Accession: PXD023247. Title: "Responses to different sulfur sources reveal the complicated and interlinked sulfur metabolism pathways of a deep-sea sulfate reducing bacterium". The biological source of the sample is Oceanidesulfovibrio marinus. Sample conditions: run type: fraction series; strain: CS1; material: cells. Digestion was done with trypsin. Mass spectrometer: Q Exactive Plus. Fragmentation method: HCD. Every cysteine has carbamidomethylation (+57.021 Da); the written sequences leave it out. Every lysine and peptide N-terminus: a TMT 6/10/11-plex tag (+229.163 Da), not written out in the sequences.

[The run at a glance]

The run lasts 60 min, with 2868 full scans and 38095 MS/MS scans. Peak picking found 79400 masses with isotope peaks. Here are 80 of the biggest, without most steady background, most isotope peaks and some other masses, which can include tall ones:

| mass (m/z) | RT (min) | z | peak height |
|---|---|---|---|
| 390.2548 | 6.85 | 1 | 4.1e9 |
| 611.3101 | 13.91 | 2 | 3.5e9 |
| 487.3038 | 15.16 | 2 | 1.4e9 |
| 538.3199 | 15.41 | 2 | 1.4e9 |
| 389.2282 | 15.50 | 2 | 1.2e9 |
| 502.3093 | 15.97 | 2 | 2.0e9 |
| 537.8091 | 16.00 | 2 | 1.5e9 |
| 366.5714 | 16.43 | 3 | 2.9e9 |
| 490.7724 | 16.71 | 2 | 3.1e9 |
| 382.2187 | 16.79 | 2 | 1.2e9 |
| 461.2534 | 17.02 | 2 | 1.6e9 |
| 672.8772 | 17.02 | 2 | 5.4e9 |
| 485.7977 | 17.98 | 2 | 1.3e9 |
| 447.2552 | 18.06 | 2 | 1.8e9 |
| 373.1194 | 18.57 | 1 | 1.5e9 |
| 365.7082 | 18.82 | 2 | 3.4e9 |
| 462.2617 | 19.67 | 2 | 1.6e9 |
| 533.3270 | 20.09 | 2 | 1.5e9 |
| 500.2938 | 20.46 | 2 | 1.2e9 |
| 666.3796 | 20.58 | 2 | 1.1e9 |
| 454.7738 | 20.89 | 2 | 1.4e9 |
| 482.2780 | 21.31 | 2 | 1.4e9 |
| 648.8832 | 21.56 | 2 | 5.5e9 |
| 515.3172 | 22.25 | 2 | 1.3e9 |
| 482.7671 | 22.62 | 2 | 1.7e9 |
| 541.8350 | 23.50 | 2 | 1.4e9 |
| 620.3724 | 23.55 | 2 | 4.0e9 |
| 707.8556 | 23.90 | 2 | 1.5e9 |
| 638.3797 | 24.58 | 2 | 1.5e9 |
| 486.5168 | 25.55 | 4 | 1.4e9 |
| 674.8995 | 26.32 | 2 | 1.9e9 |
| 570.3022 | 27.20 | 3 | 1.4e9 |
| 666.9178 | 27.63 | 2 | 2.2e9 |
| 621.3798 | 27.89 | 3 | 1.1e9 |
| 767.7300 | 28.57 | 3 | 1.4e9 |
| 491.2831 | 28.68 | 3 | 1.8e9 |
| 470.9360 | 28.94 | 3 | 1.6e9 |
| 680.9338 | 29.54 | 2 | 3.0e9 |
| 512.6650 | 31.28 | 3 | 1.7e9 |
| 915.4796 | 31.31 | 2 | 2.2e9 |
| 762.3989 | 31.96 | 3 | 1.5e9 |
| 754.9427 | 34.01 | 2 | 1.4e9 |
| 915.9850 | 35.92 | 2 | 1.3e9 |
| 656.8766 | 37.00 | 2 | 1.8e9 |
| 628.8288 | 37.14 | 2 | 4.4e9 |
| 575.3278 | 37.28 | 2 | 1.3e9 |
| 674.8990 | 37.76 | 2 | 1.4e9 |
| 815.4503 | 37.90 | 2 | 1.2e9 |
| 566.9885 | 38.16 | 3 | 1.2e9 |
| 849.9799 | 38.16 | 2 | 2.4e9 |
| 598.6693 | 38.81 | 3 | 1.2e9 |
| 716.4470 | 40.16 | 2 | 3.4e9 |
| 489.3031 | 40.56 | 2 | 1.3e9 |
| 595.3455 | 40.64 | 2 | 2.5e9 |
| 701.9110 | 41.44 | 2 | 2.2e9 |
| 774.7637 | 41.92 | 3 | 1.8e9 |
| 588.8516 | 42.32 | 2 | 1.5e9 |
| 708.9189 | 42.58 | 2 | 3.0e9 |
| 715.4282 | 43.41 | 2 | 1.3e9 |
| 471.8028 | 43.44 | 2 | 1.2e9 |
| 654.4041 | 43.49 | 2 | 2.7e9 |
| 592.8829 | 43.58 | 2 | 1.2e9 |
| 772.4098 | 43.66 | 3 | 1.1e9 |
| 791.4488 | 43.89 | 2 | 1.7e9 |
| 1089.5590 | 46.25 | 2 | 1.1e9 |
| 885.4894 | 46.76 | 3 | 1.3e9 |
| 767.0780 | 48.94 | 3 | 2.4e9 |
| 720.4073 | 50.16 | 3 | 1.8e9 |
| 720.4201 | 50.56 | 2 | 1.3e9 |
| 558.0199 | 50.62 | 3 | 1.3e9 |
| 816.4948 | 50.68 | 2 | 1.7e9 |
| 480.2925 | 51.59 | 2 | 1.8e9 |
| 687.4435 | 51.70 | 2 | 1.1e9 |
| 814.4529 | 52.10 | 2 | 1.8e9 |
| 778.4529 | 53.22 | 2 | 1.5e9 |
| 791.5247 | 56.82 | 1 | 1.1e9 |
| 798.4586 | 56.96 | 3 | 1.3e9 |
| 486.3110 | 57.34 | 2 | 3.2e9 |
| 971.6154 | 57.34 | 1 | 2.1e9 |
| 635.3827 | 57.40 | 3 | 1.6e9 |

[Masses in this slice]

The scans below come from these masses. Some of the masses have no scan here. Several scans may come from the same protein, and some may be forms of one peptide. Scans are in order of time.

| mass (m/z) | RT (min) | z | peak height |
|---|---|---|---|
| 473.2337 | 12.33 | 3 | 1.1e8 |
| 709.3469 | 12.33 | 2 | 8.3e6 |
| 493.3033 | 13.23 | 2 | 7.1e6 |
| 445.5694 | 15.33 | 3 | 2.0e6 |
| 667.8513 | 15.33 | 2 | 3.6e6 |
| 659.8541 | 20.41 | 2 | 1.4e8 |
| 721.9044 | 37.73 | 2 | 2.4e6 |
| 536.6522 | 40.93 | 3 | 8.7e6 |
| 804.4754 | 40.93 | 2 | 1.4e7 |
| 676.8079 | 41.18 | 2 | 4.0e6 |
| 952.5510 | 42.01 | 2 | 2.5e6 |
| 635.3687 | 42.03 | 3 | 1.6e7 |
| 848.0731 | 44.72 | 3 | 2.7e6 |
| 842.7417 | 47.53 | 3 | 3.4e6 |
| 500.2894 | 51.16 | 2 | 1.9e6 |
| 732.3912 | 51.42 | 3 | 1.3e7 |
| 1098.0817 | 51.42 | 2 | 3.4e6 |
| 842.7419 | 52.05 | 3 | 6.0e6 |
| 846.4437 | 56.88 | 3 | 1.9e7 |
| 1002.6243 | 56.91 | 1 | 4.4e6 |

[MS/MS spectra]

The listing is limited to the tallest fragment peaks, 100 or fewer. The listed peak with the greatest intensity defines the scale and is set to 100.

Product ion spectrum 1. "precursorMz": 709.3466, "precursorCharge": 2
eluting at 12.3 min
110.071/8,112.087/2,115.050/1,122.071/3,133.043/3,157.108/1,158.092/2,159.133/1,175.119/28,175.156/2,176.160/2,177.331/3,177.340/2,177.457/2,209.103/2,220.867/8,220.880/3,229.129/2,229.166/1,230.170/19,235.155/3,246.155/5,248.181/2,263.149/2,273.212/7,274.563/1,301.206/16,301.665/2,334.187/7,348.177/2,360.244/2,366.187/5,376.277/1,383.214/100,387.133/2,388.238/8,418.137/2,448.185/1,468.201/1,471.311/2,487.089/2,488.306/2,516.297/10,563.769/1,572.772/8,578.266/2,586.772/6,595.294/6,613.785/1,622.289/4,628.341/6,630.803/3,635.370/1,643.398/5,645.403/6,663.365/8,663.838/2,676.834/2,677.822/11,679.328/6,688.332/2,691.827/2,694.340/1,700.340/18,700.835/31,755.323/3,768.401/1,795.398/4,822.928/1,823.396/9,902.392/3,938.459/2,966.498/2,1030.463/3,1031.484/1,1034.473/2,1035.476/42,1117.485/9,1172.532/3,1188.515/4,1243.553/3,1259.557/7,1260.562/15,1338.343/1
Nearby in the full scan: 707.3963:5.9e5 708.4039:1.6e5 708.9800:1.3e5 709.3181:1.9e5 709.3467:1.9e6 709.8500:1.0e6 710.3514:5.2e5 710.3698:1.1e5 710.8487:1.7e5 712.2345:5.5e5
Call: ASQFCPDHAR, firm
Source protein: CoA-binding protein (E8L03_02310, A0ABX6NB63)
Assigned peaks: 110.071 [H immonium] | 112.087 [R-NH3 immonium] | 133.043 [C(cam) immonium] | 157.108 [y1-H2O] | 158.092 [y1-NH3] | 175.119 [y1] | 209.103 [HA internal] | 229.129 [y2-NH3] | 230.170 [cleaved tag] | 246.155 [y2] | 273.212 [a1] | 301.206 [b1] | 360.244 [a2] | 366.187 [y3-NH3] | 383.214 [y3] | 388.238 [b2] | 488.306 [a3] | 516.297 [b3] | 578.266 [y5-NH3] | 586.772 [b8++] | 595.294 [y5] | 622.289 [b9++] | 635.370 [a4] | 663.365 [b4] | 700.340 [precursor-H2O++] | 700.835 [precursor-NH3++] | 755.323 [y6] | 795.398 [a5] | 823.396 [b5] | 902.392 [y7] | 1035.476 [b7] | 1117.485 [y9] | 1172.532 [b8]

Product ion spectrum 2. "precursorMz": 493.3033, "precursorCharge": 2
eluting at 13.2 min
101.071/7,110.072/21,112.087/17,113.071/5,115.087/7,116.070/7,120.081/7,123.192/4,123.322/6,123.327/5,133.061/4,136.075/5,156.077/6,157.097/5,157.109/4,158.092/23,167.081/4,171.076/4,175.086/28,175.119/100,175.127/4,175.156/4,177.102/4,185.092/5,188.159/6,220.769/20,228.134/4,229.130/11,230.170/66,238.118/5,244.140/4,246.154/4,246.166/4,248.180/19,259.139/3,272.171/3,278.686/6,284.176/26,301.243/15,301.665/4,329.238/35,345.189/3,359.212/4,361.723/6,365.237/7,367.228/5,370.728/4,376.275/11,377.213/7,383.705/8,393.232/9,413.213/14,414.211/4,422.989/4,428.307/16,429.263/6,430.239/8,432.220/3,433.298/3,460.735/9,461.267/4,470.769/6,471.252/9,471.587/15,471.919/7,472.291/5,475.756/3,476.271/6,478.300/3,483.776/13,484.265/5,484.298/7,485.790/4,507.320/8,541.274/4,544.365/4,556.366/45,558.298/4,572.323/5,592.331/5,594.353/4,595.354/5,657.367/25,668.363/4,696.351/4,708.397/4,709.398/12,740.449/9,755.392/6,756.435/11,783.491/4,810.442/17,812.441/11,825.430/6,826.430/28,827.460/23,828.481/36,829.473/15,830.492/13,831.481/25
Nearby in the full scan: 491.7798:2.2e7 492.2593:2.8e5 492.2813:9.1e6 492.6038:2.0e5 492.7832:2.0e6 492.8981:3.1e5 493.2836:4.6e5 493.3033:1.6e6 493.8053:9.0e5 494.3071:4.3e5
Call: VVQPSAR, good
Source protein: Ribosomal RNA small subunit methyltransferase E (E8L03_03935, A0ABX6NDI3)
Assigned peaks: 101.071 [Q immonium] | 112.087 [R-NH3 immonium] | 157.109 [y1-H2O] | 158.092 [y1-NH3] | 175.119 [y1] | 229.130 [y2-NH3] | 230.170 [cleaved tag] | 246.154 [y2] | 301.243 [a1] | 329.238 [b1] | 413.213 [y4-NH3] | 428.307 [b2] | 430.239 [y4] | 484.298 [precursor-H2O++] | 541.274 [y5-NH3] | 556.366 [b3] | 558.298 [y5] | 657.367 [y6] | 740.449 [b5]

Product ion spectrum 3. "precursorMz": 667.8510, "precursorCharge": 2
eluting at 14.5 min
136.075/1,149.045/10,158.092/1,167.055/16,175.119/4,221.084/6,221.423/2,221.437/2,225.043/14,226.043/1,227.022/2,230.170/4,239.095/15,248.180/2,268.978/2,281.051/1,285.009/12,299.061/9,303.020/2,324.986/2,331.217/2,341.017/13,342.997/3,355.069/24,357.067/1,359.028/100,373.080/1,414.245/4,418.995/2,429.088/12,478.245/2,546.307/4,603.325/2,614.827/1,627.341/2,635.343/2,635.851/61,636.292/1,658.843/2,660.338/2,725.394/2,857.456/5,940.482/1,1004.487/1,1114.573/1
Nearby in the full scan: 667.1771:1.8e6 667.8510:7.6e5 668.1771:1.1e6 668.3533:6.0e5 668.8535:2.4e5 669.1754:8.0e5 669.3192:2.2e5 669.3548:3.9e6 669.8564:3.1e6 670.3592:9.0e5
Call: TSQPVDM[Oxidation]VGR, good
Source protein: CoA-binding protein (E8L03_02310, A0ABX6NB63)
Assigned peaks: 158.092 [y1-NH3] | 175.119 [y1] | 230.170 [cleaved tag] | 331.217 [b1] | 414.245 [y4-CH4SO] | 478.245 [y4] | 546.307 [b3] | 635.851 [precursor-CH4SO++] | 658.843 [precursor-H2O++] | 725.394 [b5-NH3] | 857.456 [b6] | 940.482 [y9-CH4SO] | 1004.487 [b7]

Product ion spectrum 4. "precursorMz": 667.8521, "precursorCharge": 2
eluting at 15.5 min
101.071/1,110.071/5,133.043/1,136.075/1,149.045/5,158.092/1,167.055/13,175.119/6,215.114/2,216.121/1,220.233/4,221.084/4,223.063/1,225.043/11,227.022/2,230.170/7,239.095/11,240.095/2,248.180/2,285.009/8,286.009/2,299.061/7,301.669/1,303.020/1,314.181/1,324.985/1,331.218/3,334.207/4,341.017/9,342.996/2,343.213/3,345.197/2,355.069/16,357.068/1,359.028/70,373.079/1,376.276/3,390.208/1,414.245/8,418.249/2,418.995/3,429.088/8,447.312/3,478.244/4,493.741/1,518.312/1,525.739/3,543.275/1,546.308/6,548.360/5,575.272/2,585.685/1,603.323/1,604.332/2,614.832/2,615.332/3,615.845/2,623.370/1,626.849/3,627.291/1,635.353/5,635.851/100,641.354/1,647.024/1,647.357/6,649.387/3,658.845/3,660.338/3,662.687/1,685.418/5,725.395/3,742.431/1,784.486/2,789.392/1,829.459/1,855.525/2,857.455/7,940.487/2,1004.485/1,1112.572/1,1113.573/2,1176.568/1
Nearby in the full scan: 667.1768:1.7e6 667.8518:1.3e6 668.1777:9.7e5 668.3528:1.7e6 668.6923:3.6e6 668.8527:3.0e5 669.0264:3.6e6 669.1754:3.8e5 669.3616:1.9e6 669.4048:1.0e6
The same precursor as scan 3. Shared peaks include that scan's b1, b3, b6, b7, y1 and y4.
Call: TSQPVDM[Oxidation]VGR, good
Source protein: CoA-binding protein (E8L03_02310, A0ABX6NB63)
Assigned peaks: 101.071 [Q immonium] | 158.092 [y1-NH3] | 175.119 [y1] | 215.114 [y2-NH3] | 230.170 [cleaved tag] | 314.181 [y3-NH3] | 331.218 [b1] | 414.245 [y4-CH4SO] | 418.249 [b2] | 478.244 [y4] | 493.741 [y9-H2O++] | 518.312 [a3] | 546.308 [b3] | 635.851 [precursor-CH4SO++] | 658.845 [precursor-H2O++] | 725.395 [y7-CH4SO] | 742.431 [b5] | 789.392 [y7] | 829.459 [a6] | 857.455 [b6] | 940.487 [y9-CH4SO] | 1004.485 [b7]
Likely interfering peptide: DGSM[Oxidation]TGQQVAVHTAK/3 at m/z 668.69, with 376.276 [y1] | 447.312 [y2] | 548.360 [y3] | 685.418 [y4] | 784.486 [y5] | 855.525 [y6]

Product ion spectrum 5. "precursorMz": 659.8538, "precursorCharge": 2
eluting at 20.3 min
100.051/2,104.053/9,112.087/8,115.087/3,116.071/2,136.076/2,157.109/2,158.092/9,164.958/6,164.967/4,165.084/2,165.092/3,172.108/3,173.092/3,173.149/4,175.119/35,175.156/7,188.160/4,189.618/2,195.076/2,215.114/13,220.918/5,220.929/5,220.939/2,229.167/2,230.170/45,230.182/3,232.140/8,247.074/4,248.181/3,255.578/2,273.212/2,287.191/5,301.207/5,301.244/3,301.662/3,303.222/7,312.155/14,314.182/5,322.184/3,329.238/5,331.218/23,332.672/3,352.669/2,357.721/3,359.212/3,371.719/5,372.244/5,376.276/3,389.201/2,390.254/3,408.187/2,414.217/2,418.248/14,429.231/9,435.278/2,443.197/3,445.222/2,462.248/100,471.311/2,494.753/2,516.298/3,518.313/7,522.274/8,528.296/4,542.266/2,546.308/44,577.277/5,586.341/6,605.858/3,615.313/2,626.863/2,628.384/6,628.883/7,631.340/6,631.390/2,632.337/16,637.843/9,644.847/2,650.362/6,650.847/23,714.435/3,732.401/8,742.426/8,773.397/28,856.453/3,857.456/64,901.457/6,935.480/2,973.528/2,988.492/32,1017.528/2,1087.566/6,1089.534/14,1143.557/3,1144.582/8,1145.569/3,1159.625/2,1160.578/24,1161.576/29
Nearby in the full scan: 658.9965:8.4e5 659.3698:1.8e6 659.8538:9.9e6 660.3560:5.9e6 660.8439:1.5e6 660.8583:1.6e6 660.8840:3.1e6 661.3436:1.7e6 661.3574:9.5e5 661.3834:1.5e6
Relative to scan 3, the neutral mass is about 15.99 Da lighter. The peaks in common include that scan's b1, b3, b6 and y1. Moved by the same mass: scan 3's b7 to 988.492, y4 to 462.248.
Call: TSQPVDMVGR, firm
Source protein: CoA-binding protein (E8L03_02310, A0ABX6NB63)
Assigned peaks: 104.053 [M immonium] | 112.087 [R-NH3 immonium] | 157.109 [y1-H2O] | 158.092 [y1-NH3] | 175.119 [y1] | 215.114 [y2-NH3] | 230.170 [cleaved tag] | 232.140 [y2] | 247.074 [DM internal] | 303.222 [a1] | 312.155 [PVD internal] | 314.182 [y3-NH3] | 331.218 [b1] | 390.254 [a2] | 418.248 [b2] | 443.197 [PVDM internal] | 445.222 [y4-NH3] | 462.248 [y4] | 494.753 [y9++] | 518.313 [a3] | 528.296 [b3-H2O] | 542.266 [PVDMV internal] | 546.308 [b3] | 577.277 [y5] | 650.847 [precursor-H2O++] | 714.435 [a5] | 742.426 [b5] | 773.397 [y7] | 857.456 [b6] | 901.457 [y8] | 988.492 [b7] | 1087.566 [b8] | 1144.582 [b9]

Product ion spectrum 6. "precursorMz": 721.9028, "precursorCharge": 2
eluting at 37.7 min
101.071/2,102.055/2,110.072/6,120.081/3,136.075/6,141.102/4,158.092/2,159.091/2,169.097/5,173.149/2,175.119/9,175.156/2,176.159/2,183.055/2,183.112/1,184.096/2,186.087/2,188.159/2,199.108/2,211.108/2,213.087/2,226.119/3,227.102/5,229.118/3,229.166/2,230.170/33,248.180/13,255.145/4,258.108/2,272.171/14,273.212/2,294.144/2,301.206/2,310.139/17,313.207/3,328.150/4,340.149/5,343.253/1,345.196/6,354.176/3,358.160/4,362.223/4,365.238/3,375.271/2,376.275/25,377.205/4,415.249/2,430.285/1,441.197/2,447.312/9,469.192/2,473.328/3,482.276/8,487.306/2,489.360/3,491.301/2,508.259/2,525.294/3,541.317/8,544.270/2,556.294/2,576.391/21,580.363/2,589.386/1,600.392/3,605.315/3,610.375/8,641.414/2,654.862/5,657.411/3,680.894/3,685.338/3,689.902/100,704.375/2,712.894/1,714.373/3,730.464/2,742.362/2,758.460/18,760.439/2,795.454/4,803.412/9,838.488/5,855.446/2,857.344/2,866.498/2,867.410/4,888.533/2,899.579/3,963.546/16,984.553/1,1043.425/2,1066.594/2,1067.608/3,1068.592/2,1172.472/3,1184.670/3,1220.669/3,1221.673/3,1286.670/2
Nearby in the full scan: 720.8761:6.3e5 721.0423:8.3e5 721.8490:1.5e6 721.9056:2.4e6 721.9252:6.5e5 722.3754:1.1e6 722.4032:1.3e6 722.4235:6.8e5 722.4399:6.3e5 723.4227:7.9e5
Call: M[Oxidation]LDFN[Deamidated]SIK, tentative
Source protein: CoA-binding protein (E8L03_02310, A0ABX6NB63), if the peptide is right
Assigned peaks: 120.081 [F immonium] | 230.170 [cleaved tag] | 376.275 [y1] | 377.205 [b1] | 489.360 [y2] | 525.294 [y7-NH3++] | 541.317 [b3-CH4SO] | 576.391 [y3] | 605.315 [b3] | 689.902 [precursor-CH4SO++] | 712.894 [precursor-H2O++] | 803.412 [b5-CH4SO] | 838.488 [y5] | 867.410 [b5] | 1066.594 [y7]

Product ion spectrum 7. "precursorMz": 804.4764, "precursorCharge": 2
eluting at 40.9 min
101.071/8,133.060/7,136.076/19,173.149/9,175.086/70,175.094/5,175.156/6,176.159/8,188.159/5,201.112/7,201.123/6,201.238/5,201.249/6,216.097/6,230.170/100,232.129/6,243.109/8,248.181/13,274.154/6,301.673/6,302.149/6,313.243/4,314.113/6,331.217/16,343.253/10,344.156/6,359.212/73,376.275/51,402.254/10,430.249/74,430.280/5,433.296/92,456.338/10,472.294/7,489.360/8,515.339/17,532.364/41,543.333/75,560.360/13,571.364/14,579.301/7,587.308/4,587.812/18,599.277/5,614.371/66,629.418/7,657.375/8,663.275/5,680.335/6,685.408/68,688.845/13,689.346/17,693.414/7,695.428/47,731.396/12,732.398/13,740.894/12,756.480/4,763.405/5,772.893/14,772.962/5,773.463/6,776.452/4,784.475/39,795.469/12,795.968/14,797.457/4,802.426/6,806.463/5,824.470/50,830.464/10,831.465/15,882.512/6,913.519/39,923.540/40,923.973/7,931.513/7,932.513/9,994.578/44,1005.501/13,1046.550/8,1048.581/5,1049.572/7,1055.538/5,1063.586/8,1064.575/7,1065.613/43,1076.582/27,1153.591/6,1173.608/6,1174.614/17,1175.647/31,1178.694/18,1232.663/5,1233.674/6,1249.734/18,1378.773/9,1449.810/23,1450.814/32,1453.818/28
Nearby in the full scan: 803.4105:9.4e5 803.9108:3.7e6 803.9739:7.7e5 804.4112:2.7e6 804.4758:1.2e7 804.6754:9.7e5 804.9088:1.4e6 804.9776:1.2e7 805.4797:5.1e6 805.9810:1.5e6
Call: EALAAVEYVGK, firm
Source protein: Ribosomal RNA small subunit methyltransferase E (E8L03_03935, A0ABX6NDI3)
Assigned peaks: 136.076 [Y immonium] | 230.170 [cleaved tag] | 331.217 [a1] | 359.212 [b1] | 376.275 [y1] | 402.254 [a2] | 430.249 [b2] | 433.296 [y2] | 515.339 [a3] | 532.364 [y3] | 543.333 [b3] | 614.371 [b4] | 685.408 [b5] | 695.428 [y4] | 756.480 [a6] | 784.475 [b6] | 795.469 [precursor-H2O++] | 795.968 [precursor-H2O++ isotope] | 806.463 [y5-H2O] | 824.470 [y5] | 913.519 [b7] | 923.540 [y6] | 994.578 [y7] | 1048.581 [y8-NH3] | 1065.613 [y8] | 1076.582 [b8] | 1175.647 [b9] | 1178.694 [y9] | 1232.663 [b10] | 1233.674 [b10 isotope] | 1249.734 [y10]

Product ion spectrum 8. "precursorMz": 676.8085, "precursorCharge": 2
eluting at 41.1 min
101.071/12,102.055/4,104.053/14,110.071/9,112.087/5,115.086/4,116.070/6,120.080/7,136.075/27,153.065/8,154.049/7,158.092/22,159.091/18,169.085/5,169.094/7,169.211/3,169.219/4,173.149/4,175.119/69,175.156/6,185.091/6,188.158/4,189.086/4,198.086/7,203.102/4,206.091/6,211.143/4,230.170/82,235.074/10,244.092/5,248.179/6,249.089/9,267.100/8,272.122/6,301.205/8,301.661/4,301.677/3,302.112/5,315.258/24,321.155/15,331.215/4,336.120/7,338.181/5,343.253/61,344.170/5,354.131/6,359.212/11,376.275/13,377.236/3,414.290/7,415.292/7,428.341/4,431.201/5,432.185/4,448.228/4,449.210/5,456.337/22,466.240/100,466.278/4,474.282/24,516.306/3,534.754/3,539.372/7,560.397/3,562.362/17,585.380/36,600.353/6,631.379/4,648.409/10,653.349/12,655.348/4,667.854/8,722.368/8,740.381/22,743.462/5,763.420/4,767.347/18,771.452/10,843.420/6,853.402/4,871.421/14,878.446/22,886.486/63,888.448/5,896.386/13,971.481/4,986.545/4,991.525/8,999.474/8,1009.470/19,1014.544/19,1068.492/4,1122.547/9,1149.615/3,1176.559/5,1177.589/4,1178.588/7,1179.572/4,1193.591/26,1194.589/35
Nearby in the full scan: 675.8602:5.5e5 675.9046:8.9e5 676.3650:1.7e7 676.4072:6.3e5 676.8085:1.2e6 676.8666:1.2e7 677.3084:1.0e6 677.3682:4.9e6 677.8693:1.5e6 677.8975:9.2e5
Call: FFESMQSM[Oxidation]T, good
Source protein: Uncharacterized protein (DQK91_14245, A0A6P1ZEN1)
Assigned peaks: 101.071 [Q immonium] | 102.055 [y1-H2O] | 104.053 [M immonium] | 120.080 [F immonium] | 203.102 [y2-CH4SO] | 230.170 [cleaved tag] | 249.089 [y2-H2O] | 267.100 [y2] | 336.120 [y3-H2O] | 354.131 [y3] | 377.236 [b1] | 653.349 [b3] | 722.368 [b4-H2O] | 740.381 [b4] | 843.420 [a5] | 853.402 [b5-H2O] | 871.421 [b5] | 971.481 [a6] | 999.474 [b6] | 1068.492 [b7-H2O]

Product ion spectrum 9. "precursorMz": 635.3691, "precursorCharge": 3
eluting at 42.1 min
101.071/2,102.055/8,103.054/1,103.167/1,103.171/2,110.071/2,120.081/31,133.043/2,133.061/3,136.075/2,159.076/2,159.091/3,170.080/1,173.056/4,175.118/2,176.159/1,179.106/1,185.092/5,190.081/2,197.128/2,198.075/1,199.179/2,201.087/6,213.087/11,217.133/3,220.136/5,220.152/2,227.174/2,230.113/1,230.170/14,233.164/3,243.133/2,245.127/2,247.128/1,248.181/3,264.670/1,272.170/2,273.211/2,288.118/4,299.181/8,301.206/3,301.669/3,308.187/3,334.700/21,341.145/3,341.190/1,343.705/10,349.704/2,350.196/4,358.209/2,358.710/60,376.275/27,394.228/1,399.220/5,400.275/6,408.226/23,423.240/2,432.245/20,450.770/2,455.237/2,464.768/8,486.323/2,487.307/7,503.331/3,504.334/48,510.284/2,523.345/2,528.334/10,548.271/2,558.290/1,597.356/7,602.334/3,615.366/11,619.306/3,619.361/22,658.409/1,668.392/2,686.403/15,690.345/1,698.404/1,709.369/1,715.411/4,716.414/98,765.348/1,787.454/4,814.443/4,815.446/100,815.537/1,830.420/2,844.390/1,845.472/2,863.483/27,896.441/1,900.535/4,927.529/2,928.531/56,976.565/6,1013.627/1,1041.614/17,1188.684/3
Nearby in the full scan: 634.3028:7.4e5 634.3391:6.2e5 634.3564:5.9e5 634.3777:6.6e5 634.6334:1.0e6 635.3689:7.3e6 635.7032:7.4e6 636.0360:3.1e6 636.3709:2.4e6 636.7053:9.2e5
Call: AVQSAEIIFPDQK, firm
Source protein: Histidine phosphatase family protein (DQK91_05450, A0A6P1ZLT9)
Assigned peaks: 101.071 [Q immonium] | 102.055 [E immonium] | 120.081 [F immonium] | 159.076 [SA internal] | 185.092 [PD-CO internal] | 199.179 [II-CO internal] | 201.087 [AE internal] | 213.087 [PD internal] | 217.133 [FP-CO internal] | 227.174 [II internal] | 230.170 [cleaved tag] | 243.133 [EI internal] | 245.127 [FP internal] | 273.211 [a1] | 288.118 [SAE internal] | 301.206 [b1] | 301.669 [y3-NH3++] | 341.145 [PDQ internal] | 349.704 [y4-H2O++] | 350.196 [y4-NH3++] | 358.710 [y4++] | 376.275 [y1] | 400.275 [b2] | 423.240 [y5-H2O++] | 432.245 [y5++] | 486.323 [y2-H2O] | 487.307 [y2-NH3] | 504.334 [y2] | 528.334 [b3] | 597.356 [b4-H2O] | 602.334 [y3-NH3] | 615.366 [b4] | 619.361 [y3] | 658.409 [a5] | 668.392 [b5-H2O] | 686.403 [b5] | 698.404 [y4-H2O] | 716.414 [y4] | 787.454 [a6] | 815.446 [b6] | 845.472 [y5-H2O] | 863.483 [y5] | 900.535 [a7] | 928.531 [b7] | 976.565 [y6] | 1041.614 [b8] | 1188.684 [b9]

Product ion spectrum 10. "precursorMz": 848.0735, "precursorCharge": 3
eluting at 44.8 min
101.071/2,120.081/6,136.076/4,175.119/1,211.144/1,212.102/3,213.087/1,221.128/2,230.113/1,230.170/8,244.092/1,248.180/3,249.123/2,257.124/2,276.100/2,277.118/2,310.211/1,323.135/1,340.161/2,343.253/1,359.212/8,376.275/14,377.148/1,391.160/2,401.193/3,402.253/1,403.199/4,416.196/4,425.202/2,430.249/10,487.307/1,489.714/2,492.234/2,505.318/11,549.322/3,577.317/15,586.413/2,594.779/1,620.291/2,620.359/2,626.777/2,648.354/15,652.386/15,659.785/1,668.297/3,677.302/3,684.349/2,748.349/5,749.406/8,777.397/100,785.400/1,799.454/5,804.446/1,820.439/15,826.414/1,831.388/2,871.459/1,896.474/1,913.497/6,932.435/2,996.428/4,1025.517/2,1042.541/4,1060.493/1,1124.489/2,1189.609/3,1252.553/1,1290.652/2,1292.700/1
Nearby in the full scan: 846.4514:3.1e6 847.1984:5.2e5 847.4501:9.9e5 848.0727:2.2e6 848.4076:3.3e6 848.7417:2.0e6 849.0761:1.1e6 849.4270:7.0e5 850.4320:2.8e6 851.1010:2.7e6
Call: M[Oxidation]DQQTM[Oxidation]QQTFENFFEK, firm
Source protein: Uncharacterized protein (DQK91_14245, A0A6P1ZEN1)
Assigned peaks: 101.071 [Q immonium] | 120.081 [F immonium] | 230.170 [cleaved tag] | 376.275 [y1] | 377.148 [QTM[Oxidation] internal] | 391.160 [FEN internal] | 487.307 [y2-H2O] | 492.234 [b2] | 505.318 [y2] | 620.291 [b3] | 652.386 [y3] | 684.349 [b4-CH4SO] | 748.349 [b4] | 785.400 [b5-CH4SO] | 799.454 [y4] | 831.388 [b5-H2O] | 896.474 [y5-NH3] | 913.497 [y5] | 932.435 [b6-CH4SO] | 996.428 [b6] | 1025.517 [y6-NH3] | 1042.541 [y6] | 1060.493 [b7-CH4SO] | 1124.489 [b7] | 1189.609 [y7] | 1252.553 [b8] | 1290.652 [y8]

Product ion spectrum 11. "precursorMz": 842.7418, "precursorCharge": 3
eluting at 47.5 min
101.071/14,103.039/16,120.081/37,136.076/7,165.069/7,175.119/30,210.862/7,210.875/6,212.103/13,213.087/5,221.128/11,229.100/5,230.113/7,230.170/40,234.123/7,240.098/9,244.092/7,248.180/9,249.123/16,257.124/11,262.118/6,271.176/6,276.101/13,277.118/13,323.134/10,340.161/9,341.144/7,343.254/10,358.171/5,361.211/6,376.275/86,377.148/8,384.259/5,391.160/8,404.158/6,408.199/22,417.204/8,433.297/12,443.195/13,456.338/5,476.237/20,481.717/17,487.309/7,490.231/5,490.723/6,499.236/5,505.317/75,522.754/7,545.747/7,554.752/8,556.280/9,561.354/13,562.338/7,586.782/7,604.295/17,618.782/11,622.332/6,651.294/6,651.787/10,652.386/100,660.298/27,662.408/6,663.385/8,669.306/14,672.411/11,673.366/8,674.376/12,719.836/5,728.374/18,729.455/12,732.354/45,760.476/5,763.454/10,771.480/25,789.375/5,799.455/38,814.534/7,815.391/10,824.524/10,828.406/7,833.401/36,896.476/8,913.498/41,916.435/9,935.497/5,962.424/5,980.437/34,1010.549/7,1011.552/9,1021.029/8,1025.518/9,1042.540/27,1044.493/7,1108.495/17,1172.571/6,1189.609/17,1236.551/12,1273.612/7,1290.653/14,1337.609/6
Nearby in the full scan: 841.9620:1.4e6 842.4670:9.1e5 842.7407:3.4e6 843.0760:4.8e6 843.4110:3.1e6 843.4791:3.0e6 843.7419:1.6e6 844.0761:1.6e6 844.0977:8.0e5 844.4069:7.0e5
Against scan 10, the neutral mass is about 16.00 Da lighter. Recurring here: that scan's y1, y2, y3, y4, y5, y6, y7 and y8. Shifted by that mass: scan 10's b2 to 476.237, b3 to 604.295, b4 to 732.354, b6 to 980.437, b7 to 1108.495.
Call: MDQQTM[Oxidation]QQTFENFFEK, firm
Source protein: Uncharacterized protein (DQK91_14245, A0A6P1ZEN1)
Assigned peaks: 101.071 [Q immonium] | 120.081 [F immonium] | 212.103 [QT-H2O internal] | 221.128 [TF-CO internal] | 230.113 [QT internal] | 230.170 [cleaved tag] | 234.123 [NF-CO internal] | 244.092 [DQ internal] | 249.123 [TF internal] | 257.124 [QQ internal] | 262.118 [NF internal] | 276.101 [M[Oxidation]Q internal] | 277.118 [FE internal] | 340.161 [QQT-H2O internal] | 358.171 [QQT internal] | 361.211 [b1] | 376.275 [y1] | 377.148 [QTM[Oxidation] internal] | 391.160 [FEN internal] | 404.158 [M[Oxidation]QQ internal] | 476.237 [b2] | 487.309 [y2-H2O] | 505.317 [y2] | 604.295 [b3] | 652.386 [y3] | 732.354 [b4] | 799.455 [y4] | 815.391 [b5-H2O] | 833.401 [b5] | 896.476 [y5-NH3] | 913.498 [y5] | 916.435 [b6-CH4SO] | 962.424 [b6-H2O] | 980.437 [b6] | 1025.518 [y6-NH3] | 1042.540 [y6] | 1044.493 [b7-CH4SO] | 1108.495 [b7] | 1172.571 [y7-NH3] | 1189.609 [y7] | 1236.551 [b8] | 1290.653 [y8] | 1337.609 [b9]
Likely interfering peptide: ILGSYPSGPYLDVSGQTADK/3 at m/z 842.79, with 456.338 [b2] | 562.338 [y3] | 663.385 [y4] | 763.454 [b5] | 935.497 [y7]

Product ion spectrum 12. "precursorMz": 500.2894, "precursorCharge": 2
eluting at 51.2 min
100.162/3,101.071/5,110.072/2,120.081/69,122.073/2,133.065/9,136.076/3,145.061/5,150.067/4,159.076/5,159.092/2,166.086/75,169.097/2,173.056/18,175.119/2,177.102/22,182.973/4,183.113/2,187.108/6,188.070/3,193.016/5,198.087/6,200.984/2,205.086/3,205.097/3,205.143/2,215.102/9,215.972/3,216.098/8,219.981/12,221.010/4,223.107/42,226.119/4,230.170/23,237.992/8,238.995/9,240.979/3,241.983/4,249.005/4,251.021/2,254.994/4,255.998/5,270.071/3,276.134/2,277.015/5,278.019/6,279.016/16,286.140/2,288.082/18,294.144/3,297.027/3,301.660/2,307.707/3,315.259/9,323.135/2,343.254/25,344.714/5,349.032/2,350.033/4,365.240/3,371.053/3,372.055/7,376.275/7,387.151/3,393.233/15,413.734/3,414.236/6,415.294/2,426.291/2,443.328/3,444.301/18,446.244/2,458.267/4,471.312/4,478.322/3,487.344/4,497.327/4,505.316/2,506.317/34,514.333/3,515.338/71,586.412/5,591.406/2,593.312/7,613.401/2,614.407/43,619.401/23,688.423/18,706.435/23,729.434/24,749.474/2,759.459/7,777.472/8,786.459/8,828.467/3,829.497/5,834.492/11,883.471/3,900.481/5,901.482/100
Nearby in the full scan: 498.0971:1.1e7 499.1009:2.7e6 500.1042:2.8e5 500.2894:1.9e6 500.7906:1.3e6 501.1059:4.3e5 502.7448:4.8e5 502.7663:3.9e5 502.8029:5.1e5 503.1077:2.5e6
Call: YLISAGF, tentative or YLLSAGF, tentative
Source protein: CoA-binding protein (E8L03_02310, A0ABX6NB63)
Assigned peaks, assuming the first: 120.081 [F immonium] | 136.076 [Y immonium] | 166.086 [y1] | 198.087 [SAG-H2O internal] | 205.097 [y2-H2O] | 216.098 [SAG internal] | 223.107 [y2] | 230.170 [cleaved tag] | 276.134 [y3-H2O] | 294.144 [y3] | 365.240 [a1] | 393.233 [b1] | 478.322 [a2] | 506.317 [b2] | 591.406 [a3] | 619.401 [b3] | 688.423 [b4-H2O] | 706.435 [b4] | 749.474 [a5] | 759.459 [b5-H2O] | 777.472 [b5] | 834.492 [b6]

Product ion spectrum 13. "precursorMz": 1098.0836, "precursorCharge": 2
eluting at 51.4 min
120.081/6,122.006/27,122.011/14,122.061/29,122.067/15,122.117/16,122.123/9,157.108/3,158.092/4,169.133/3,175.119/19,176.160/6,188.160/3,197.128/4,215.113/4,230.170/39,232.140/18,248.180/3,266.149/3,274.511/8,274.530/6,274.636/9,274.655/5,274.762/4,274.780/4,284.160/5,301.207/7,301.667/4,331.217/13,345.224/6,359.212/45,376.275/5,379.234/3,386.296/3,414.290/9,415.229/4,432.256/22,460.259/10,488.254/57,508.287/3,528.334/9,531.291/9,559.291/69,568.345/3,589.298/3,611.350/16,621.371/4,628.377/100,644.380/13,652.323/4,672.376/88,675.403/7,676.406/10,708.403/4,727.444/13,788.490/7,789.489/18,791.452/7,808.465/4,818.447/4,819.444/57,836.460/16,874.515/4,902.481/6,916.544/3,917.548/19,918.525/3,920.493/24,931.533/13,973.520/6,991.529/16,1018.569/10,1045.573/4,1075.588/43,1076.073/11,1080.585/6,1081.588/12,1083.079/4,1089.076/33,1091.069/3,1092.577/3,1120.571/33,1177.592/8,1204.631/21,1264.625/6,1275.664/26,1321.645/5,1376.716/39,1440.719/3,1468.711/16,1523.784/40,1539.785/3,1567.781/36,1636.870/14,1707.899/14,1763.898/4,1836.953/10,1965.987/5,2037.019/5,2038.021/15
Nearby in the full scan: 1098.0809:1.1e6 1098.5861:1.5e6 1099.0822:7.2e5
Call: EEALFTAEGSGFVPVSLGR, firm
Source protein: Ribosomal RNA small subunit methyltransferase E (E8L03_03935, A0ABX6NDI3)
Assigned peaks: 120.081 [F immonium] | 157.108 [y1-H2O] | 158.092 [y1-NH3] | 169.133 [VP-CO internal] | 175.119 [y1] | 197.128 [VP internal] | 215.113 [y2-NH3] | 230.170 [cleaved tag] | 232.140 [y2] | 266.149 [PVS-H2O internal] | 284.160 [PVS internal] | 331.217 [a1] | 345.224 [y3] | 359.212 [b1] | 415.229 [y4-NH3] | 432.256 [y4] | 460.259 [a2] | 488.254 [b2] | 531.291 [a3] | 559.291 [b3] | 611.350 [y6-NH3] | 628.377 [y6] | 644.380 [a4] | 672.376 [b4] | 727.444 [y7] | 791.452 [a5] | 819.444 [b5] | 874.515 [y8] | 902.481 [b6-H2O] | 920.493 [b6] | 931.533 [y9] | 973.520 [b7-H2O] | 991.529 [b7] | 1018.569 [y10] | 1075.588 [y11] | 1089.076 [precursor-H2O++] | 1092.577 [a8] | 1120.571 [b8] | 1177.592 [b9] | 1204.631 [y12] | 1264.625 [b10] | 1275.664 [y13] | 1321.645 [b11] | 1376.716 [y14] | 1440.719 [a12] | 1468.711 [b12] | 1523.784 [y15] | 1539.785 [a13] | 1567.781 [b13] | 1636.870 [y16] | 1707.899 [y17] | 1763.898 [b15] | 1836.953 [y18]

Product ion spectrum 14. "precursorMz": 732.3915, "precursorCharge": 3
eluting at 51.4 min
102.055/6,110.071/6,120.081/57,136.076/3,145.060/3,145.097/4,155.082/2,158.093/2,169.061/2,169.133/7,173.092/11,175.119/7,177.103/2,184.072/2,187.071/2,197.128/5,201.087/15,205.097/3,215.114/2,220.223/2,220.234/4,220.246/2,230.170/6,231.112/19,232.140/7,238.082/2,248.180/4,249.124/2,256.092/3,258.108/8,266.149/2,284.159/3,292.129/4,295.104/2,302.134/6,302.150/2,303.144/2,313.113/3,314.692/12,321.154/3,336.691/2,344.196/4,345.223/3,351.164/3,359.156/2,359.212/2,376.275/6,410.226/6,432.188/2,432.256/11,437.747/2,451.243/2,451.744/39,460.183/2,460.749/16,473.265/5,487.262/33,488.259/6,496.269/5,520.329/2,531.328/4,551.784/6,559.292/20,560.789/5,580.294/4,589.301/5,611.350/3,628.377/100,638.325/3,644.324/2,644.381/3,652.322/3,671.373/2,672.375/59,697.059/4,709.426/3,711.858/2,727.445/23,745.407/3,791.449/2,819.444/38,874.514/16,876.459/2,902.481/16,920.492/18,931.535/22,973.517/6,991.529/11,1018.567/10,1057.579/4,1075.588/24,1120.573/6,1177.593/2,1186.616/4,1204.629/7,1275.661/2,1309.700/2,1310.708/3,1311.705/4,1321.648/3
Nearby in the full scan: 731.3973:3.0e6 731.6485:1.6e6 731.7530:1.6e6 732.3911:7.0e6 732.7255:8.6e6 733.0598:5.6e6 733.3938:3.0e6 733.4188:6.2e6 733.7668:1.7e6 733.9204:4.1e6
Same neutral mass as scan 13, in a different charge state and at about the same time. Recurring here: scan 13's y6, y7, y8, y9, y10, y11, y12 and y13.
Call: EEALFTAEGSGFVPVSLGR, firm
Source protein: Ribosomal RNA small subunit methyltransferase E (E8L03_03935, A0ABX6NDI3)
Assigned peaks: 102.055 [E immonium] | 120.081 [F immonium] | 145.060 [GS internal] | 145.097 [TA-CO internal] | 155.082 [TA-H2O internal] | 158.093 [y1-NH3] | 169.061 [EG-H2O internal] | 169.133 [VP-CO internal] | 173.092 [TA internal] | 175.119 [y1] | 177.103 [GF-CO internal] | 187.071 [EG internal] | 197.128 [VP internal] | 201.087 [EA internal] | 205.097 [GF internal] | 215.114 [y2-NH3] | 230.170 [cleaved tag] | 231.112 [FT-H2O internal] | 232.140 [y2] | 249.124 [FT internal] | 258.108 [AEG internal] | 266.149 [PVS-H2O internal] | 284.159 [PVS internal] | 292.129 [SGF internal] | 302.134 [TAE internal] | 314.692 [y6++] | 344.196 [FVP internal] | 345.223 [y3] | 359.156 [TAEG internal] | 359.212 [b1] | 432.256 [y4] | 488.259 [b2] | 531.328 [y5] | 559.292 [b3] | 611.350 [y6-NH3] | 628.377 [y6] | 644.381 [a4] | 672.375 [b4] | 727.445 [y7] | 791.449 [a5] | 819.444 [b5] | 874.514 [y8] | 902.481 [b6-H2O] | 920.492 [b6] | 931.535 [y9] | 973.517 [b7-H2O] | 991.529 [b7] | 1018.567 [y10] | 1057.579 [y11-H2O] | 1075.588 [y11] | 1120.573 [b8] | 1177.593 [b9] | 1186.616 [y12-H2O] | 1204.629 [y12] | 1275.661 [y13] | 1321.648 [b11]

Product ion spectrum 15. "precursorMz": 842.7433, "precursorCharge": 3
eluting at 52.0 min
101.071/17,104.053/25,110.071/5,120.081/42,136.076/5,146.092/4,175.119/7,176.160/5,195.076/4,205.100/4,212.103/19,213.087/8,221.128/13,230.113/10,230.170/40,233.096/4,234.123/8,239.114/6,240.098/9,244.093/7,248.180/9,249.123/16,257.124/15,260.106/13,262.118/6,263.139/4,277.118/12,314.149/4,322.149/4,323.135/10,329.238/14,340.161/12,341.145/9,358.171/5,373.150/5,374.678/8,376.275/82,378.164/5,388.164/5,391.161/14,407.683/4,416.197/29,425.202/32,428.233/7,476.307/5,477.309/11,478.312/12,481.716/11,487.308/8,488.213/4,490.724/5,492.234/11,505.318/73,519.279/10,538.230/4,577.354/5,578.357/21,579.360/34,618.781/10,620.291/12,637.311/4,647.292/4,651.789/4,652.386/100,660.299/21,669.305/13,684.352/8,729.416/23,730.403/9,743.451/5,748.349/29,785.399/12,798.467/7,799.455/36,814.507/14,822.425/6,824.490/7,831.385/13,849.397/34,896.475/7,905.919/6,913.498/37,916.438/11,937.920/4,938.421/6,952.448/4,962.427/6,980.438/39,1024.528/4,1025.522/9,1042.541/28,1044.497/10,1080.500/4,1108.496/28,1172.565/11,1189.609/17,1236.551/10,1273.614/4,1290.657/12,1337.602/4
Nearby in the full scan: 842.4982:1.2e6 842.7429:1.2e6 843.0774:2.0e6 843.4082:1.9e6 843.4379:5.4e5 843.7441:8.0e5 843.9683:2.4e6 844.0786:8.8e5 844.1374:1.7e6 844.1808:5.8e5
Same precursor as scan 11, but 4 min later. A modification may sit on another residue here, which would move the fragments between the two sites. Recurring here: scan 11's y1, y2, y3, y4, y5, y6, y7 and y8.
Call: M[Oxidation]DQQTMQQTFENFFEK, firm
Source protein: Uncharacterized protein (DQK91_14245, A0A6P1ZEN1)
Assigned peaks: 101.071 [Q immonium] | 104.053 [M immonium] | 120.081 [F immonium] | 205.100 [TM-CO internal] | 212.103 [QT-H2O internal] | 221.128 [TF-CO internal] | 230.113 [QT internal] | 230.170 [cleaved tag] | 233.096 [TM internal] | 234.123 [NF-CO internal] | 244.093 [DQ internal] | 249.123 [TF internal] | 257.124 [QQ internal] | 260.106 [MQ internal] | 262.118 [NF internal] | 277.118 [FE internal] | 340.161 [QQT-H2O internal] | 358.171 [QQT internal] | 373.150 [FEN-H2O internal] | 376.275 [y1] | 378.164 [TFE internal] | 388.164 [MQQ internal] | 391.161 [FEN internal] | 428.233 [b2-CH4SO] | 487.308 [y2-H2O] | 492.234 [b2] | 505.318 [y2] | 538.230 [FENF internal] | 620.291 [b3] | 652.386 [y3] | 684.352 [b4-CH4SO] | 748.349 [b4] | 785.399 [b5-CH4SO] | 799.455 [y4] | 831.385 [b5-H2O] | 849.397 [b5] | 896.475 [y5-NH3] | 913.498 [y5] | 916.438 [b6-CH4SO] | 952.448 [a6] | 962.427 [b6-H2O] | 980.438 [b6] | 1024.528 [y6-H2O] | 1025.522 [y6-NH3] | 1042.541 [y6] | 1044.497 [b7-CH4SO] | 1080.500 [a7] | 1108.496 [b7] | 1189.609 [y7] | 1236.551 [b8] | 1290.657 [y8] | 1337.602 [b9]

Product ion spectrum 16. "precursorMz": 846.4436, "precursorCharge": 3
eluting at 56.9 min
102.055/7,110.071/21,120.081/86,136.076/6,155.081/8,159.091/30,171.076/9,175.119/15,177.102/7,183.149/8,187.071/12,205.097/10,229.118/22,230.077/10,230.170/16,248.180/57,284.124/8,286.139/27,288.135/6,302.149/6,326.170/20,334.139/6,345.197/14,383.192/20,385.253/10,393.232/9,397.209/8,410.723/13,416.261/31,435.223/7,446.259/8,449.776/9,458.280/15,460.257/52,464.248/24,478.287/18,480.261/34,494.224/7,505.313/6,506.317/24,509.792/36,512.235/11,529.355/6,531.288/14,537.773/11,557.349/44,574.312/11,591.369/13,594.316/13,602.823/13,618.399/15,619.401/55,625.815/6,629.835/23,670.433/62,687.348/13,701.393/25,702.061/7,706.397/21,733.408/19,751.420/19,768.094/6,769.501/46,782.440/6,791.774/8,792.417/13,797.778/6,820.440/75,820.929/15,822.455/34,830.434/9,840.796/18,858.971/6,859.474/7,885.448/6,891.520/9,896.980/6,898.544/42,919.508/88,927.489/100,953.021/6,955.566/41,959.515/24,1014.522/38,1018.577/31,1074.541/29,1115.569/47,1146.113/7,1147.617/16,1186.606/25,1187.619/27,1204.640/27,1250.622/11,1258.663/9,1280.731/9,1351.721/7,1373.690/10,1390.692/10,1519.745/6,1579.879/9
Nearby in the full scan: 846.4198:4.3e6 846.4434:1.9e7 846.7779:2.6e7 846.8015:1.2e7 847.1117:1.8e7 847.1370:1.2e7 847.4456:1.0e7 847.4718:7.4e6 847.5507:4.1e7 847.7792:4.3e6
Call: not identified

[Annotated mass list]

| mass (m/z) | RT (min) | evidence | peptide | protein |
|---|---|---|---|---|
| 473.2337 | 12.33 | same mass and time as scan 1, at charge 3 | ASQFCPDHAR | CoA-binding protein (A0ABX6NB63) |
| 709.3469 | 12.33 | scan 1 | ASQFCPDHAR | CoA-binding protein (A0ABX6NB63) |
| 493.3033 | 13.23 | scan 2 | VVQPSAR | Ribosomal RNA small subunit methyltransferase E (A0ABX6NDI3) |
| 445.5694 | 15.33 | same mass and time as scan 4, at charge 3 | TSQPVDM[Oxidation]VGR | CoA-binding protein (A0ABX6NB63) |
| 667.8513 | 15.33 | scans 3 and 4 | TSQPVDM[Oxidation]VGR | CoA-binding protein (A0ABX6NB63) |
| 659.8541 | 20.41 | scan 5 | TSQPVDMVGR | CoA-binding protein (A0ABX6NB63) |
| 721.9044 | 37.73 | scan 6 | M[Oxidation]LDFN[Deamidated]SIK (uncertain) | CoA-binding protein (A0ABX6NB63), if the peptide is right |
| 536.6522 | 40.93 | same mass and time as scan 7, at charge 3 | EALAAVEYVGK | Ribosomal RNA small subunit methyltransferase E (A0ABX6NDI3) |
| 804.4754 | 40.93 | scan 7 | EALAAVEYVGK | Ribosomal RNA small subunit methyltransferase E (A0ABX6NDI3) |
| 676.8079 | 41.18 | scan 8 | FFESMQSM[Oxidation]T | Uncharacterized protein (A0A6P1ZEN1) |
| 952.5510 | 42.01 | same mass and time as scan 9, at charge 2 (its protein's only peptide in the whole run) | AVQSAEIIFPDQK | Histidine phosphatase family protein (A0A6P1ZLT9) (rests on one peptide) |
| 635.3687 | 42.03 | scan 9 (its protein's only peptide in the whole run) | AVQSAEIIFPDQK | Histidine phosphatase family protein (A0A6P1ZLT9) (rests on one peptide) |
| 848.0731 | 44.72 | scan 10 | M[Oxidation]DQQTM[Oxidation]QQTFENFFEK | Uncharacterized protein (A0A6P1ZEN1) |
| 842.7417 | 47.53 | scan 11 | MDQQTM[Oxidation]QQTFENFFEK | Uncharacterized protein (A0A6P1ZEN1) |
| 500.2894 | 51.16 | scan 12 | YLISAGF (I or L uncertain) | CoA-binding protein (A0ABX6NB63) |
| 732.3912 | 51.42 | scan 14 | EEALFTAEGSGFVPVSLGR | Ribosomal RNA small subunit methyltransferase E (A0ABX6NDI3) |
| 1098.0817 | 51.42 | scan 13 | EEALFTAEGSGFVPVSLGR | Ribosomal RNA small subunit methyltransferase E (A0ABX6NDI3) |
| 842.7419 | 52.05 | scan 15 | M[Oxidation]DQQTMQQTFENFFEK | Uncharacterized protein (A0A6P1ZEN1) |
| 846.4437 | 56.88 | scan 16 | unassigned | - |
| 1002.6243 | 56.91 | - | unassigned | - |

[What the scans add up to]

- Scans 1, 3, 4, 5 and 12: 3 peptides of CoA-binding protein (E8L03_02310, A0ABX6NB63). These scans cover residues 26-42 and 78-87 of its 136 residues. Scan 6 may belong here too.
- Scans 2, 7, 13 and 14: 3 peptides of Ribosomal RNA small subunit methyltransferase E (E8L03_03935, A0ABX6NDI3). These scans cover residues 50-60, 72-78 and 204-222 of its 243 residues.
- Scans 8, 10, 11 and 15: 2 peptides of Uncharacterized protein (DQK91_14245, A0A6P1ZEN1). These scans cover residues 1-16 and 89-97 of its 97 residues.